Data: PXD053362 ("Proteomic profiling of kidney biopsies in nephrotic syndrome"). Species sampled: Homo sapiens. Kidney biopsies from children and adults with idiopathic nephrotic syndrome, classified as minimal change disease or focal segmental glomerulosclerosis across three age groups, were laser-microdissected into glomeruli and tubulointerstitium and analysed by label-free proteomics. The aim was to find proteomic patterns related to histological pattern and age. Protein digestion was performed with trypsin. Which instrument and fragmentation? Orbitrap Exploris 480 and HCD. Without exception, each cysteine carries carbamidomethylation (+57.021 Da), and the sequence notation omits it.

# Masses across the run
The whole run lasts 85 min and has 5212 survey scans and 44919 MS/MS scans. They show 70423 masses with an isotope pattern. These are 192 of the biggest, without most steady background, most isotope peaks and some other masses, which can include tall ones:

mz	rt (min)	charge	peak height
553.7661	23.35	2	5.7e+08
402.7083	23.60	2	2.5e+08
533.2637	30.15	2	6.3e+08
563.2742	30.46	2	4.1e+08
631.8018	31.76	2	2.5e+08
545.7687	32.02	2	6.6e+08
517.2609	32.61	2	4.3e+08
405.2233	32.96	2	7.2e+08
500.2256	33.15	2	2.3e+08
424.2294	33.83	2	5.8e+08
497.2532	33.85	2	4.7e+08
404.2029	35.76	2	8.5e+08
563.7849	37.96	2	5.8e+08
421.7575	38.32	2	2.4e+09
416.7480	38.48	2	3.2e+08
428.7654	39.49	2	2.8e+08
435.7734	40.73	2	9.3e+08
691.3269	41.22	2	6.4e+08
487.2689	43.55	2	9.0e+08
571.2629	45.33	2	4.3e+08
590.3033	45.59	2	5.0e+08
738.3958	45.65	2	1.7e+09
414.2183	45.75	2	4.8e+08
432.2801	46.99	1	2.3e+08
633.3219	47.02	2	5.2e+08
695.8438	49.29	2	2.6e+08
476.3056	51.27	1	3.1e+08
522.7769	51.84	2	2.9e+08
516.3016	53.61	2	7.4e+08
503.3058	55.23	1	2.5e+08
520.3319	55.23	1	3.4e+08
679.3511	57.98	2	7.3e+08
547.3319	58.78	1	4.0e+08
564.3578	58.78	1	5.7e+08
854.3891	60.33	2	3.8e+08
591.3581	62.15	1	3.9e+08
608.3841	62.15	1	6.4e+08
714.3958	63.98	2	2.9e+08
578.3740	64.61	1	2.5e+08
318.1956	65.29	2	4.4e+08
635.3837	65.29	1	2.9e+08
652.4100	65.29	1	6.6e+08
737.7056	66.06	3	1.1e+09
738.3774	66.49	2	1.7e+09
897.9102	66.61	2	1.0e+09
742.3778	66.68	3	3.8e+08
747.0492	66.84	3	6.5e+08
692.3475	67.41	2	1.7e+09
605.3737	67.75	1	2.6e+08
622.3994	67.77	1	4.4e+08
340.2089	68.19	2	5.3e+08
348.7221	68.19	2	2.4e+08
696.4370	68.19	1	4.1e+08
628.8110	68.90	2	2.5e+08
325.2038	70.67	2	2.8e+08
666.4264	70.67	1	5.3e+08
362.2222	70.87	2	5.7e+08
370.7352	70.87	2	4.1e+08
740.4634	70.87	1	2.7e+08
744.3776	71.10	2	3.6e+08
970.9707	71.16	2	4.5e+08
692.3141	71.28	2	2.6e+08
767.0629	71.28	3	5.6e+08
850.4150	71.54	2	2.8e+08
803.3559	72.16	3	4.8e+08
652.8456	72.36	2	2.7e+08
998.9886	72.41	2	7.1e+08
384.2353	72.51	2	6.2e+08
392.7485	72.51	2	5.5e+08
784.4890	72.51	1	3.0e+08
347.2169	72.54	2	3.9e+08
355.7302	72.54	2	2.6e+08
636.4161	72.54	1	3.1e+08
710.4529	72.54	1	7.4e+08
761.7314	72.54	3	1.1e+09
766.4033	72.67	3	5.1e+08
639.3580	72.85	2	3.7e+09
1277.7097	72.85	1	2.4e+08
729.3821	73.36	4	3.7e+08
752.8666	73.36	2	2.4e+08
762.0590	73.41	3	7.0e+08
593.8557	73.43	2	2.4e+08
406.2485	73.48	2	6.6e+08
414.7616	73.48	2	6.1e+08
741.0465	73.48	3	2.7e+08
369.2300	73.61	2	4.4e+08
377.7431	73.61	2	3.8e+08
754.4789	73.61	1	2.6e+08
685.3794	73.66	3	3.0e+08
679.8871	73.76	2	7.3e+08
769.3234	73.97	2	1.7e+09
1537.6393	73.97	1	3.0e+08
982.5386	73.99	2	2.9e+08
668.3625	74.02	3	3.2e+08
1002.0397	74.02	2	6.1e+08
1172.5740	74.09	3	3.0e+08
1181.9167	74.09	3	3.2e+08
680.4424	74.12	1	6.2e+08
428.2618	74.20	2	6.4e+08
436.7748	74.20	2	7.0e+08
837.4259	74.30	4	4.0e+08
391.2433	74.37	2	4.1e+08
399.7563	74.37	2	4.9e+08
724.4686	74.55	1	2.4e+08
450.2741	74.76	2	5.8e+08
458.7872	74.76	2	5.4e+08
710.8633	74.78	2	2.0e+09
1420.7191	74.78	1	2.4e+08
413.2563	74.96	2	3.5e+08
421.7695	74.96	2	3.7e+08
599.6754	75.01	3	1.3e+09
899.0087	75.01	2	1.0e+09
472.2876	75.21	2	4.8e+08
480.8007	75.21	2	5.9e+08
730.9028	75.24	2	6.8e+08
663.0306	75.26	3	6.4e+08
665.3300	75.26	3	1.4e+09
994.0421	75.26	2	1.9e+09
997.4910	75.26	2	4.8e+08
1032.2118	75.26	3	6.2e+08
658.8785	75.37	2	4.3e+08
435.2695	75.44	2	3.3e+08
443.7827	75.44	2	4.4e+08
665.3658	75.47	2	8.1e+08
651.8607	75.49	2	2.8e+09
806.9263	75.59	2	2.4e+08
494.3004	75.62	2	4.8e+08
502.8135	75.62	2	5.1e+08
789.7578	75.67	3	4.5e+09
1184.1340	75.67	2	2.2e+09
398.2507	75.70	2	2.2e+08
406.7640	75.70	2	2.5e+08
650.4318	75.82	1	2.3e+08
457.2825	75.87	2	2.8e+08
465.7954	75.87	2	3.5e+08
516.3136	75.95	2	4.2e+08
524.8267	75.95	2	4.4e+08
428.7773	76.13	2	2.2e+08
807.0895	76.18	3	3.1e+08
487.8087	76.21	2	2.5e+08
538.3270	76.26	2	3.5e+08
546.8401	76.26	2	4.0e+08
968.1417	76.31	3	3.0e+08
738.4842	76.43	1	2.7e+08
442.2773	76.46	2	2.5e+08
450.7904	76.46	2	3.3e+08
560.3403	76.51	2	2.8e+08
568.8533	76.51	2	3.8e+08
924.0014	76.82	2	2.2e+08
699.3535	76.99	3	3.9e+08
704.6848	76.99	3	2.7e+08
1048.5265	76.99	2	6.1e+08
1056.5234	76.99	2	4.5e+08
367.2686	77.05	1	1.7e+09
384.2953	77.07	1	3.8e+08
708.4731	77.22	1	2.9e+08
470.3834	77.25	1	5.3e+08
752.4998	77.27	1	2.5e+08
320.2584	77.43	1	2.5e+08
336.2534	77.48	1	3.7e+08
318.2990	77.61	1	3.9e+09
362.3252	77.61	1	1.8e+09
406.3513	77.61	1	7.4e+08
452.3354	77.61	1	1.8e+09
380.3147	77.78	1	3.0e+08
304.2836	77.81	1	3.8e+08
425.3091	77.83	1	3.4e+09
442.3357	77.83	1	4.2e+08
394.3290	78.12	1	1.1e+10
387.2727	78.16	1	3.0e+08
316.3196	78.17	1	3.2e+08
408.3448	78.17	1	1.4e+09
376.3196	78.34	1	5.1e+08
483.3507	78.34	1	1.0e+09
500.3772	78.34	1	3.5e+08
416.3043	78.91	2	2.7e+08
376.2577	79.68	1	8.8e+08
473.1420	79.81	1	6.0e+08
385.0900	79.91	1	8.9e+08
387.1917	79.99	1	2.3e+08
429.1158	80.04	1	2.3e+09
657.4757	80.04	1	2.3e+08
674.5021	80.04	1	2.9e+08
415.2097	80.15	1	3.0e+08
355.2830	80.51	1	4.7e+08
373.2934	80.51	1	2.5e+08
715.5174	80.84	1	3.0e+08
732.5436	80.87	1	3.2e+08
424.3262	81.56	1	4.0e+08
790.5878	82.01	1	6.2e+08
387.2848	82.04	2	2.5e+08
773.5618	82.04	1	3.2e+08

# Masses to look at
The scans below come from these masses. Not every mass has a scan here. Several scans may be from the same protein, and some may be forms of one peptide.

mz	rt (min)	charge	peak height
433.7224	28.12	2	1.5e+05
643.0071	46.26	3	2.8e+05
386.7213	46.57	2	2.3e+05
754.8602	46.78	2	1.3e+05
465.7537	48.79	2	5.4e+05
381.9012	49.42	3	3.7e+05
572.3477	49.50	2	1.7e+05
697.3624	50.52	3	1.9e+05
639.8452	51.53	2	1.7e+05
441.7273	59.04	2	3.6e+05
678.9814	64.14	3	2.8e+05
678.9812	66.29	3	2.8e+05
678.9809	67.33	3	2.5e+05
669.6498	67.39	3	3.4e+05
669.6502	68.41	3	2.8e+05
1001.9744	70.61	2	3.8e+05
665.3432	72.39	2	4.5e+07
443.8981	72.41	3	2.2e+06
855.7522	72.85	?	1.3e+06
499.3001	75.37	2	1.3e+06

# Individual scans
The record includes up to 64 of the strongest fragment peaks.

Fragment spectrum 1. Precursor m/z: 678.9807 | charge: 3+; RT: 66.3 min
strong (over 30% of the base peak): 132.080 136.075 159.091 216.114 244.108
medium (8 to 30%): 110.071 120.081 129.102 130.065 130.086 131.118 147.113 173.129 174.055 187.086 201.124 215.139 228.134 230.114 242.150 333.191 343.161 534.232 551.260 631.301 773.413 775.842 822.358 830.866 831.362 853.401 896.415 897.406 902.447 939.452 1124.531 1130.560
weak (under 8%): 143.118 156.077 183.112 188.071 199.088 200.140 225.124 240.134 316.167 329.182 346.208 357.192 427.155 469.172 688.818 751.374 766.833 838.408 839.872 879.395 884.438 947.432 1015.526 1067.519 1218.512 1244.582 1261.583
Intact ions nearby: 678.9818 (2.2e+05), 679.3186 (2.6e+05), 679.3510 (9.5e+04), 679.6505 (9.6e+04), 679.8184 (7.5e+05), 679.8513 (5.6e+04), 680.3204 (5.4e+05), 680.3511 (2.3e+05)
Best match: GWLQSSDHGQTSSLW[+31.9898]WK (highly likely, 90%)
Protein: p53 apoptosis effector related to PMP-22 (PERP, Q96FX8)
Fragment ions:
  147.113 y1
  333.191 y2
  551.260 y3
  751.374 y5
  838.408 y6
  939.452 y7
  1067.519 y8
  1124.531 y9
  1261.583 y10
  631.301 y10++
  688.818 y11++
  775.842 y13++
  839.872 y14++
  896.415 y15++
  244.108 b2
  357.192 b3
  129.102 y1-H2O
  130.086 y1-NH3
  316.167 y2-NH3
  534.232 y3-NH3
  1244.582 y10-NH3
  766.833 y13-H2O++
  830.866 y14-H2O++
  831.362 y14-NH3++
  216.114 a2
  173.129 int SL-CO
  183.112 int SL-H2O
  201.124 int SL
  230.114 int QT
  242.150 int LQ
  329.182 int LQS
  427.155 int SSDH
  110.071 H immonium
  159.091 W immonium

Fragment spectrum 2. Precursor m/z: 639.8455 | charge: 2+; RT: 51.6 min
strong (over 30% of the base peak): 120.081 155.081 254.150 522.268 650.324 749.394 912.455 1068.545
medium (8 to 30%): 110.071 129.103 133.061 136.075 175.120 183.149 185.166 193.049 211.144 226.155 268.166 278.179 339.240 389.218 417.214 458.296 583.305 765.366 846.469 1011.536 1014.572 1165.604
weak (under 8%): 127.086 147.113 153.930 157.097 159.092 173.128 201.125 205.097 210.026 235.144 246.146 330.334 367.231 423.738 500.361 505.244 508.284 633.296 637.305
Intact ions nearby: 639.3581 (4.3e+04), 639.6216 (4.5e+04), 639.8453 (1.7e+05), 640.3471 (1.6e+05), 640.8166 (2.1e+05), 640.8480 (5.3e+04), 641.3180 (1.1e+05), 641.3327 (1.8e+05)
Best match: LPGVYVQPSYR (almost certain, 99%)
Protein: AKT-interacting protein (AKTIP, Q9H8T0)
Fragment ions:
  175.120 y1
  522.268 y4
  650.324 y5
  749.394 y6
  912.455 y7
  1011.536 y8
  1068.545 y9
  1165.604 y10
  583.305 y10++
  211.144 b2
  268.166 b3
  367.231 b4
  505.244 y4-NH3
  633.296 y5-NH3
  183.149 a2
  339.240 a4
  127.086 int PG-CO
  129.103 int GV-CO
  155.081 int PG
  157.097 int GV
  254.150 int PGV
  417.214 int PGVY
  136.075 Y immonium

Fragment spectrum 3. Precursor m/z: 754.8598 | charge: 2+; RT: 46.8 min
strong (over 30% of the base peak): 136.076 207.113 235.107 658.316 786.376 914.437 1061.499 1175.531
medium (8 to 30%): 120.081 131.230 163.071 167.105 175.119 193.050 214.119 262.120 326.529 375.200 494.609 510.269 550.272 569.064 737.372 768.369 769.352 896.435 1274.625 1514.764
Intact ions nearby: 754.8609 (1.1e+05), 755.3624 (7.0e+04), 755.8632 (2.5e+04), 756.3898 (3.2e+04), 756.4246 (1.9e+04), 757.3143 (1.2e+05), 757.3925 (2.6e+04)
Best match: AYVNFQQPADAER (almost certain, 99%)
Protein: Polyadenylate-binding protein 1 (PABPC1, P11940) (or a close relative)
Fragment ions:
  175.119 y1
  375.200 y3
  658.316 y6
  786.376 y7
  914.437 y8
  1061.499 y9
  1175.531 y10
  1274.625 y11
  235.107 b2
  768.369 y7-H2O
  769.352 y7-NH3
  896.435 y8-H2O
  207.113 a2
  214.119 int VN
  262.120 int NF
  120.081 F immonium
  136.076 Y immonium

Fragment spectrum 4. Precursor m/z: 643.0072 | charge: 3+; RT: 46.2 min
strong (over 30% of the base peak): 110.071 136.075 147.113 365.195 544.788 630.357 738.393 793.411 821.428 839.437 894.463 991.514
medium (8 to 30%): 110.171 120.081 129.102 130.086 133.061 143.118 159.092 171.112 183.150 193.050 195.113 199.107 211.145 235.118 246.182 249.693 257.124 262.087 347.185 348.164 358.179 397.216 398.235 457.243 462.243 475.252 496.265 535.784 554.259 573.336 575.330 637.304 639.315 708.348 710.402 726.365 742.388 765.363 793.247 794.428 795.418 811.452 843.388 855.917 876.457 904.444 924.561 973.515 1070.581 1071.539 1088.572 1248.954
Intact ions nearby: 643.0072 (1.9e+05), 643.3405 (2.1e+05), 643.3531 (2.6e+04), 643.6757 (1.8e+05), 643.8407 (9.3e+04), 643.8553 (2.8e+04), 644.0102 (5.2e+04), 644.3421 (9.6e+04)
Best match: INHPLYTPPTYGAQQVK (almost certain, 99%)
Protein: Very-long-chain enoyl-CoA reductase (TECR, Q9NZ01)
Fragment ions:
  147.113 y1
  246.182 y2
  573.336 y5
  630.357 y6
  793.411 y7
  397.216 y7++
  894.463 y8
  991.514 y9
  496.265 y9++
  1088.572 y10
  544.788 y10++
  365.195 b3
  462.243 b4
  575.330 b5
  738.393 b6
  839.437 b7
  129.102 y1-H2O
  130.086 y1-NH3
  876.457 y8-H2O
  973.515 y9-H2O
  1070.581 y10-H2O
  1071.539 y10-NH3
  535.784 y10-H2O++
  347.185 b3-H2O
  348.164 b3-NH3
  821.428 b7-H2O
  710.402 a6
  171.112 int TP-CO
  183.150 int PL-CO
  195.113 int PP
  199.107 int TP
  211.145 int PL
  235.118 int HP
  257.124 int QQ
  475.252 int PLYT
  110.071 H immonium
  136.075 Y immonium

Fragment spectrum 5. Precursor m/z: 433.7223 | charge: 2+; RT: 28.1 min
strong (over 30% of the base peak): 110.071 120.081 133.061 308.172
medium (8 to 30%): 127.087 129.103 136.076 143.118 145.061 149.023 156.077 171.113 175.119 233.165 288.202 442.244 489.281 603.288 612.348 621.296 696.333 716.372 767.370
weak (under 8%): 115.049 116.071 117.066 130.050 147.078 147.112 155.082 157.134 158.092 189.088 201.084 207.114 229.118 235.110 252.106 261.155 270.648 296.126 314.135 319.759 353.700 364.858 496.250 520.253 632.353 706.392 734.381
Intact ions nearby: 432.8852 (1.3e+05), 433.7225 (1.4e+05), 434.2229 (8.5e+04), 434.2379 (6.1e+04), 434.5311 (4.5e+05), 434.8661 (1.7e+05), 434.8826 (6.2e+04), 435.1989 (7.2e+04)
Best match: LGHPDTLN (highly likely, 95%)
Protein: Protein S100-A9 (S100A9, P06702)
Fragment ions:
  133.061 y1
  696.333 y6
  171.113 b2
  308.172 b3
  520.253 b5
  621.296 b6
  734.381 b7
  115.049 y1-H2O
  229.118 y2-NH3
  603.288 b6-H2O
  716.372 b7-H2O
  143.118 a2
  706.392 a7
  296.126 int PDT-H2O
  314.135 int PDT
  110.071 H immonium

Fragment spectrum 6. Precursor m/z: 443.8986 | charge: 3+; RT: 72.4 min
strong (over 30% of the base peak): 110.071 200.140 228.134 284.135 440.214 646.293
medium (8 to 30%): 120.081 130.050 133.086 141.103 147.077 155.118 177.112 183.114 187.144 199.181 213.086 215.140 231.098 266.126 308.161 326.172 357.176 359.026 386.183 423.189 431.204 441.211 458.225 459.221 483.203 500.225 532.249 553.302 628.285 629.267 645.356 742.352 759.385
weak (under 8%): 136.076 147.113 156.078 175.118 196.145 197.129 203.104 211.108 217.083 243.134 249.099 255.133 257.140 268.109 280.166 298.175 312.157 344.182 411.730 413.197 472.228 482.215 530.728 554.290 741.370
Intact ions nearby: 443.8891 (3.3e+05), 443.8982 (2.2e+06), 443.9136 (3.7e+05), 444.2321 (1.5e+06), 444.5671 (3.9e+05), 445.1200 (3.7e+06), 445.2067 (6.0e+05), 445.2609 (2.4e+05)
Best match: NIETIINTFHQ (almost certain, 99%)
Protein: Protein S100-A9 (S100A9, P06702)
Fragment ions:
  147.077 y1
  284.135 y2
  431.204 y3
  532.249 y4
  646.293 y5
  759.385 y6
  228.134 b2
  357.176 b3
  458.225 b4
  130.050 y1-NH3
  266.126 y2-H2O
  628.285 y5-H2O
  629.267 y5-NH3
  741.370 y6-H2O
  742.352 y6-NH3
  211.108 b2-NH3
  440.214 b4-H2O
  553.302 b5-H2O
  554.290 b5-NH3
  200.140 a2
  187.144 int TI-CO
  197.129 int TI-H2O
  203.104 int ET-CO
  213.086 int ET-H2O
  215.140 int TI
  231.098 int ET
  243.134 int IE
  326.172 int IET-H2O
  344.182 int IET
  386.183 int TFH
  500.225 int NTFH
  110.071 H immonium
  120.081 F immonium

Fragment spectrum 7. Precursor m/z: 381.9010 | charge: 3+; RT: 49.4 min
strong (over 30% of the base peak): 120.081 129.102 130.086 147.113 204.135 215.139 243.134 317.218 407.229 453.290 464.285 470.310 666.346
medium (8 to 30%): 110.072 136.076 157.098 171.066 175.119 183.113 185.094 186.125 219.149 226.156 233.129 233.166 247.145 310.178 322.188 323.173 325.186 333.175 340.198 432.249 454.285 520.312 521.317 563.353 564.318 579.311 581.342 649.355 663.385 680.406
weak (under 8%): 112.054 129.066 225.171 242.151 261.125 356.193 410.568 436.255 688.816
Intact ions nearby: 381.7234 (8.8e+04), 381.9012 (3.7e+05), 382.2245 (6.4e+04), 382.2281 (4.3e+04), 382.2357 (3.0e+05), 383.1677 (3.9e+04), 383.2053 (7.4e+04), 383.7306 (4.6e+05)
Best match: KPNLQVFLGK (almost certain, 99%)
Protein: Kallikrein-6 (KLK6, Q92876)
Fragment ions:
  147.113 y1
  204.135 y2
  317.218 y3
  464.285 y4
  563.353 y5
  226.156 b2
  340.198 b3
  453.290 b4
  581.342 b5
  680.406 b6
  129.102 y1-H2O
  130.086 y1-NH3
  186.125 y2-H2O
  322.188 b3-H2O
  323.173 b3-NH3
  436.255 b4-NH3
  564.318 b5-NH3
  663.385 b6-NH3
  219.149 int VF-CO
  242.151 int LQ
  247.145 int VF
  325.186 int PNL
  356.193 int NLQ
  120.081 F immonium

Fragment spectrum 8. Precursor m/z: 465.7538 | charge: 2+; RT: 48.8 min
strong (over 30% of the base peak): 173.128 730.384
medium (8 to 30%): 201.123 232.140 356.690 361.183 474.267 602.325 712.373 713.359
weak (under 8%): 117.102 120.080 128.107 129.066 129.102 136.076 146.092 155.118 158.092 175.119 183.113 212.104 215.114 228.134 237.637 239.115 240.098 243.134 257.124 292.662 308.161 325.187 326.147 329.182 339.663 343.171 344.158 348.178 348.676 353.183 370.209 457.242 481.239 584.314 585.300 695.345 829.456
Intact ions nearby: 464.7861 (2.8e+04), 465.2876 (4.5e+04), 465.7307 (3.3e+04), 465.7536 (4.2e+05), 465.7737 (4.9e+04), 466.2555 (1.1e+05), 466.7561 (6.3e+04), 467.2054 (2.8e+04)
Best match: TVQQLEGR (almost certain, 99%)
Protein: Fatty acid-binding protein 5 (FABP5, Q01469)
Fragment ions:
  175.119 y1
  232.140 y2
  361.183 y3
  474.267 y4
  237.637 y4++
  602.325 y5
  730.384 y6
  829.456 y7
  201.123 b2
  329.182 b3
  457.242 b4
  158.092 y1-NH3
  215.114 y2-NH3
  343.171 y3-H2O
  344.158 y3-NH3
  584.314 y5-H2O
  585.300 y5-NH3
  292.662 y5-H2O++
  712.373 y6-H2O
  713.359 y6-NH3
  356.690 y6-H2O++
  183.113 b2-H2O
  173.128 a2
  228.134 int VQ
  243.134 int LE
  257.124 int QQ
  370.209 int QQL

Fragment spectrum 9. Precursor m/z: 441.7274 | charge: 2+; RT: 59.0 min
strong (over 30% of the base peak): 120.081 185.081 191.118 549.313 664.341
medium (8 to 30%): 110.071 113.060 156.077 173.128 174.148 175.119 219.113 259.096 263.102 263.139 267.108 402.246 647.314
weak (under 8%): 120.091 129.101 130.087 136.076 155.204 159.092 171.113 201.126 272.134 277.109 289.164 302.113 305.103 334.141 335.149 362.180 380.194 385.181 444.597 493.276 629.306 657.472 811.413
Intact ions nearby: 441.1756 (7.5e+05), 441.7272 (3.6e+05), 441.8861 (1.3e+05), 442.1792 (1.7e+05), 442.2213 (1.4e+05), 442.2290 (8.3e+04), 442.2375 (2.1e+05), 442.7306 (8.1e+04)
Best match: AFDFLNR (almost certain, 99%)
Protein: Arylacetamide deacetylase-like 2 (AADACL2, Q6P093)
Fragment ions:
  175.119 y1
  289.164 y2
  402.246 y3
  549.313 y4
  664.341 y5
  811.413 y6
  219.113 b2
  334.141 b3
  272.134 y2-NH3
  647.314 y5-NH3
  191.118 a2
  263.102 int FD
  120.081 F immonium

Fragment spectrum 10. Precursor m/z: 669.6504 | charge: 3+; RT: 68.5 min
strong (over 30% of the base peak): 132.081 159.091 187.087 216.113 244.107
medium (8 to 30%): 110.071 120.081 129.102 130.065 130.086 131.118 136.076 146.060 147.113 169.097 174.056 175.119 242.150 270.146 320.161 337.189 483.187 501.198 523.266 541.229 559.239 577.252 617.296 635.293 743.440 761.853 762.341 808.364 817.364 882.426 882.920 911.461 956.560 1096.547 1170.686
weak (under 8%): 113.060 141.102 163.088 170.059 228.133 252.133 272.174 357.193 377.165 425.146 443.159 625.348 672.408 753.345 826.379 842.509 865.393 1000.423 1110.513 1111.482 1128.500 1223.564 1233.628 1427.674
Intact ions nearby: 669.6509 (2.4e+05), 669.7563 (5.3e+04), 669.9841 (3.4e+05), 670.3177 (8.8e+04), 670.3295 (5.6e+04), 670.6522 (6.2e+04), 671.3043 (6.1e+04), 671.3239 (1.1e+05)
Relative to scan 1, the neutral mass is about 27.99 Da lighter. The peaks in common include scan 1's b2, b3 and y1. Shifted by that mass, divided by the ion's charge: that scan's y3 to 523.266, y7 to 911.461, y9 to 1096.547, y10++ to 617.296, y13++ to 761.853.
Best match: GWLQSSDHGQTSSLWW[+3.9949]K (highly likely, 90%)
Protein: p53 apoptosis effector related to PMP-22 (PERP, Q96FX8)
Fragment ions:
  147.113 y1
  337.189 y2
  169.097 y2++
  523.266 y3
  911.461 y7
  1096.547 y9
  617.296 y10++
  761.853 y13++
  882.426 y15++
  244.107 b2
  357.193 b3
  129.102 y1-H2O
  130.086 y1-NH3
  320.161 y2-NH3
  753.345 y13-NH3++
  817.364 y14-NH3++
  216.113 a2
  242.150 int LQ
  110.071 H immonium
  159.091 W immonium
  882.920 y15++ iso1

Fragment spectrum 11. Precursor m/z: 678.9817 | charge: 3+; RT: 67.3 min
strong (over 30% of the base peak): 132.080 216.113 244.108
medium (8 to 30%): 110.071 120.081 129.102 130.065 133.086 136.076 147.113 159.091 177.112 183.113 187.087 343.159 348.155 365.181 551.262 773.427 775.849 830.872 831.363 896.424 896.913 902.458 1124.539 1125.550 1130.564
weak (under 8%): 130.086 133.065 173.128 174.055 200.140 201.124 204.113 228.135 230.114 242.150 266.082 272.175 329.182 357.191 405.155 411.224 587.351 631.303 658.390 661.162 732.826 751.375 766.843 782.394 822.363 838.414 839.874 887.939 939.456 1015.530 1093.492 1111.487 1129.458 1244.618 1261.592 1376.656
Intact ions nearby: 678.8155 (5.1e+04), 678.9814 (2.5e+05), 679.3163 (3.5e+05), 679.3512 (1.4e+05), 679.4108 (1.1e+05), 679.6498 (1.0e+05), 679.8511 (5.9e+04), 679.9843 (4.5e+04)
Same precursor as scan 1. A modification may sit on another residue here, which would move the fragments between the two sites. The peaks in common include scan 1's y6, y7, y9, y10, y10++, y13++, y14++ and y15++.
Best match: GWLQSSDHGQTSSLWW[+31.9898]K (highly likely, 90%)
Protein: p53 apoptosis effector related to PMP-22 (PERP, Q96FX8)
Fragment ions:
  147.113 y1
  365.181 y2
  551.262 y3
  751.375 y5
  838.414 y6
  939.456 y7
  1124.539 y9
  1261.592 y10
  631.303 y10++
  775.849 y13++
  839.874 y14++
  896.424 y15++
  244.108 b2
  357.191 b3
  129.102 y1-H2O
  130.086 y1-NH3
  348.155 y2-NH3
  766.843 y13-H2O++
  830.872 y14-H2O++
  831.363 y14-NH3++
  216.113 a2
  173.128 int SL-CO
  183.113 int SL-H2O
  201.124 int SL
  230.114 int QT
  242.150 int LQ
  329.182 int LQS
  405.155 int WW[+31.9898]
  110.071 H immonium
  159.091 W immonium
  1125.550 y9 iso1

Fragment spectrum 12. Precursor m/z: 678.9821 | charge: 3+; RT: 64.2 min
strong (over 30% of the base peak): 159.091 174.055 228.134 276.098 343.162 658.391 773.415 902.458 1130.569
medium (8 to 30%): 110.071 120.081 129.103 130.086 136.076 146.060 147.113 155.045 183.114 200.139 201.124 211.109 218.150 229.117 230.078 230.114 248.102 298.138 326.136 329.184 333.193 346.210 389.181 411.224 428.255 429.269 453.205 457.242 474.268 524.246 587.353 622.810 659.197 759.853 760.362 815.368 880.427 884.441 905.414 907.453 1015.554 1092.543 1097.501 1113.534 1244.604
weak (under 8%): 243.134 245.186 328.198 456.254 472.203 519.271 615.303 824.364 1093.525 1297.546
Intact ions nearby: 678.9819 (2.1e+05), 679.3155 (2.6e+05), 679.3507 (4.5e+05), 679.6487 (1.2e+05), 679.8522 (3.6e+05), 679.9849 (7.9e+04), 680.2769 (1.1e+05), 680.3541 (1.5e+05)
Best match: GW[+31.9898]LQSSDHGQTSSLWWK (highly likely, 90%)
Protein: p53 apoptosis effector related to PMP-22 (PERP, Q96FX8)
Fragment ions:
  147.113 y1
  333.193 y2
  519.271 y3
  907.453 y7
  1092.543 y9
  615.303 y10++
  759.853 y13++
  880.427 y15++
  276.098 b2
  389.181 b3
  472.203 b8++
  129.103 y1-H2O
  130.086 y1-NH3
  815.368 y14-NH3++
  248.102 a2
  329.184 int LQS
  110.071 H immonium
  159.091 W immonium
  760.362 y13++ iso1

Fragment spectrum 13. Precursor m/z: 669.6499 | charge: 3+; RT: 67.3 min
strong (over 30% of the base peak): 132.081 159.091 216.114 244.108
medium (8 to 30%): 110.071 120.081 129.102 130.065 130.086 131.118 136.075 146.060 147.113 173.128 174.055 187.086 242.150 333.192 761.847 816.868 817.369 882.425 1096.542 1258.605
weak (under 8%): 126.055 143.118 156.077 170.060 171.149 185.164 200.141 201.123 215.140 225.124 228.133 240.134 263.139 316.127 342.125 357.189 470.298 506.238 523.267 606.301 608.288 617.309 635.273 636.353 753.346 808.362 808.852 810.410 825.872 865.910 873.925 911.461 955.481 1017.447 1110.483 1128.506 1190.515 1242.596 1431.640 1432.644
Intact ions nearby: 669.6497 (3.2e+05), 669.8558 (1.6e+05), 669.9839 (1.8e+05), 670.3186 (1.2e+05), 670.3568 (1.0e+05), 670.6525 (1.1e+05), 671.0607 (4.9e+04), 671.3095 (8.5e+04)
The same precursor as scan 10. A modification may sit on another residue here, which would move the fragments between the two sites. The peaks in common include scan 10's b3, y1, y3, y7, y9, y10++, y13++ and y15++.
Best match: GWLQSSDHGQTSSLW[+3.9949]WK (highly likely, 90%)
Protein: p53 apoptosis effector related to PMP-22 (PERP, Q96FX8)
Fragment ions:
  147.113 y1
  333.192 y2
  523.267 y3
  636.353 y4
  810.410 y6
  911.461 y7
  1096.542 y9
  617.309 y10++
  761.847 y13++
  825.872 y14++
  882.425 y15++
  244.108 b2
  357.189 b3
  129.102 y1-H2O
  130.086 y1-NH3
  506.238 y3-NH3
  608.288 y10-H2O++
  753.346 y13-NH3++
  816.868 y14-H2O++
  817.369 y14-NH3++
  216.114 a2
  173.128 int SL-CO
  201.123 int SL
  242.150 int LQ
  110.071 H immonium
  159.091 W immonium

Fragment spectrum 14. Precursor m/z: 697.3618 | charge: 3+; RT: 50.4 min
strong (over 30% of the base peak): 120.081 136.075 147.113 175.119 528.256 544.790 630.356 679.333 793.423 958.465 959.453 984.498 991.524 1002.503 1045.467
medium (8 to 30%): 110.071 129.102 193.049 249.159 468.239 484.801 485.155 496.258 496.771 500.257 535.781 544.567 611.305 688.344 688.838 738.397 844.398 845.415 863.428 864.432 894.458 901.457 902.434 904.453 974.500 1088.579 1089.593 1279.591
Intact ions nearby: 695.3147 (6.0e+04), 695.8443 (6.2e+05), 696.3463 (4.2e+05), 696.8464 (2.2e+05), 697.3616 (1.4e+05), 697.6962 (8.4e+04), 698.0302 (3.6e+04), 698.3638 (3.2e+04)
Compared with scan 4, the neutral mass is about 163.06 Da heavier. Recurring here: that scan's y1, y6, y7, y8, y9, y9++, y10 and y10++. Moved by the same mass: scan 4's b3 to 528.256 (b4 here), b5 to 738.397 (b6 here), b6 to 901.457 (b7 here), b7 to 1002.503 (b8 here).
Best match: YINHPLYTPPTYGAQQVK (almost certain, 99%)
Protein: Very-long-chain enoyl-CoA reductase (TECR, Q9NZ01)
Fragment ions:
  147.113 y1
  630.356 y6
  793.423 y7
  894.458 y8
  991.524 y9
  496.258 y9++
  1088.579 y10
  544.790 y10++
  528.256 b4
  738.397 b6
  901.457 b7
  1002.503 b8
  129.102 y1-H2O
  974.500 y9-NH3
  535.781 y10-H2O++
  984.498 b8-H2O
  249.159 a2
  110.071 H immonium
  136.075 Y immonium

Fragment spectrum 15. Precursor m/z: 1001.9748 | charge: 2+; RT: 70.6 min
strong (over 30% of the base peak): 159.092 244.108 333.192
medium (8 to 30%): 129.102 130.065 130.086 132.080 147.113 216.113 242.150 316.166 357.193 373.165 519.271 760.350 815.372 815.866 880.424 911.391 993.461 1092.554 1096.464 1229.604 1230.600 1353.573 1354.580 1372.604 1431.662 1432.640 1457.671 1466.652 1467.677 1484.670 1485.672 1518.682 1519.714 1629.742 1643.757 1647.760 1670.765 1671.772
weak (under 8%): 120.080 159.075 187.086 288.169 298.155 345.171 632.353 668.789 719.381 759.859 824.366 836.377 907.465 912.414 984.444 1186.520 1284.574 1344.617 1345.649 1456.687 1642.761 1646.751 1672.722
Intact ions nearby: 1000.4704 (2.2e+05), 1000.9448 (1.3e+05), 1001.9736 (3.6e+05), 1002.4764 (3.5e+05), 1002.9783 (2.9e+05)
Relative to scan 13, the neutral mass is about 3.99 Da lighter. Recurring here: that scan's b2, b3, y1 and y2. Moved by the same mass, divided by the ion's charge: that scan's y3 to 519.271, y4 to 632.353, y7 to 907.465, y9 to 1092.554, y13++ to 759.859.
Best match: GWLQSSDHGQTSSLWWK (almost certain, 99%)
Protein: p53 apoptosis effector related to PMP-22 (PERP, Q96FX8)
Fragment ions:
  147.113 y1
  333.192 y2
  519.271 y3
  632.353 y4
  719.381 y5
  907.465 y7
  1092.554 y9
  1229.604 y10
  1344.617 y11
  1431.662 y12
  1518.682 y13
  759.859 y13++
  1646.751 y14
  880.424 y15++
  244.108 b2
  357.193 b3
  911.391 b8
  1096.464 b10
  1284.574 b12
  1484.670 b14
  1670.765 b15
  129.102 y1-H2O
  130.086 y1-NH3
  316.166 y2-NH3
  1629.742 y14-NH3
  815.372 y14-NH3++
  1353.573 b13-H2O
  1354.580 b13-NH3
  1466.652 b14-H2O
  216.113 a2
  1456.687 a14
  1642.761 a15
  993.461 parent-NH3++
  242.150 int LQ
  345.171 int WW-CO
  373.165 int WW
  159.092 W immonium
  815.866 y14-NH3++ iso1
  1230.600 y10 iso1
  1485.672 b14 iso1
  1643.757 a15 iso1
  1647.760 y14 iso1
  1671.772 b15 iso1

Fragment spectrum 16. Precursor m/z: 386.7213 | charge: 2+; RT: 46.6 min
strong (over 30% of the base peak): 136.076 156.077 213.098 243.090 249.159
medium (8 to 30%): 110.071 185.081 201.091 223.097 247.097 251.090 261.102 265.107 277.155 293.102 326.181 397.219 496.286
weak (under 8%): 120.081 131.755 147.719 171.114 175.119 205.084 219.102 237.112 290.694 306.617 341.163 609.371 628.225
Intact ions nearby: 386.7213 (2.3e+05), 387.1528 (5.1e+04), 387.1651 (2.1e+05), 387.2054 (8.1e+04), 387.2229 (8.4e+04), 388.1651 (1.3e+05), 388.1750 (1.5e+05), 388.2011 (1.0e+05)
Best match: YLVALGH (almost certain, 99%)
Protein: PDZ and LIM domain protein 7 (PDLIM7, Q9NR12)
Fragment ions:
  156.077 y1
  213.098 y2
  326.181 y3
  397.219 y4
  496.286 y5
  609.371 y6
  277.155 b2
  249.159 a2
  171.114 int VA
  110.071 H immonium
  136.076 Y immonium

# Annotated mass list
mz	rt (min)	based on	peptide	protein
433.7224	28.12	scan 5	LGHPDTLN	S100A9
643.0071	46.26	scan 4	INHPLYTPPTYGAQQVK	TECR
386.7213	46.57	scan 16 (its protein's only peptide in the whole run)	YLVALGH	PDLIM7 (rests on one peptide)
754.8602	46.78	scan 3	AYVNFQQPADAER	PABPC1 (or a close relative)
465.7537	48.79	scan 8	TVQQLEGR	FABP5
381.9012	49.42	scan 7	KPNLQVFLGK	KLK6
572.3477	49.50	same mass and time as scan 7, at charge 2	KPNLQVFLGK	KLK6
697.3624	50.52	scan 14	YINHPLYTPPTYGAQQVK	TECR
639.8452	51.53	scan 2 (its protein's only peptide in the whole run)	LPGVYVQPSYR	AKTIP (rests on one peptide)
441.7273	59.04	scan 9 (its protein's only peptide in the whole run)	AFDFLNR	AADACL2 (rests on one peptide)
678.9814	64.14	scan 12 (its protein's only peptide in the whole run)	GW[+31.9898]LQSSDHGQTSSLWWK	PERP (rests on one peptide)
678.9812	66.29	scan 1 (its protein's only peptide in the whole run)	GWLQSSDHGQTSSLW[+31.9898]WK	PERP (rests on one peptide)
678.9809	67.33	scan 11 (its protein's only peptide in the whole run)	GWLQSSDHGQTSSLWW[+31.9898]K	PERP (rests on one peptide)
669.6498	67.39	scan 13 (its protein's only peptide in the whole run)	GWLQSSDHGQTSSLW[+3.9949]WK	PERP (rests on one peptide)
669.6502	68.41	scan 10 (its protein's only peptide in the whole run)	GWLQSSDHGQTSSLWW[+3.9949]K	PERP (rests on one peptide)
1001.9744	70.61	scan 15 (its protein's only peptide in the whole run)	GWLQSSDHGQTSSLWWK	PERP (rests on one peptide)
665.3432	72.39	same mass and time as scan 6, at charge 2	NIETIINTFHQ	S100A9
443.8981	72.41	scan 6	NIETIINTFHQ	S100A9
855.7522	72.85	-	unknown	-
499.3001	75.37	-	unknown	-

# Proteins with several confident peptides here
- Scans 4 and 14: 2 peptides of Very-long-chain enoyl-CoA reductase (TECR, Q9NZ01). These scans cover residues 178-195 of its 308 residues.
- Scans 5 and 6: 2 peptides of Protein S100-A9 (S100A9, P06702). These scans cover residues 11-21 and 26-33 of its 114 residues.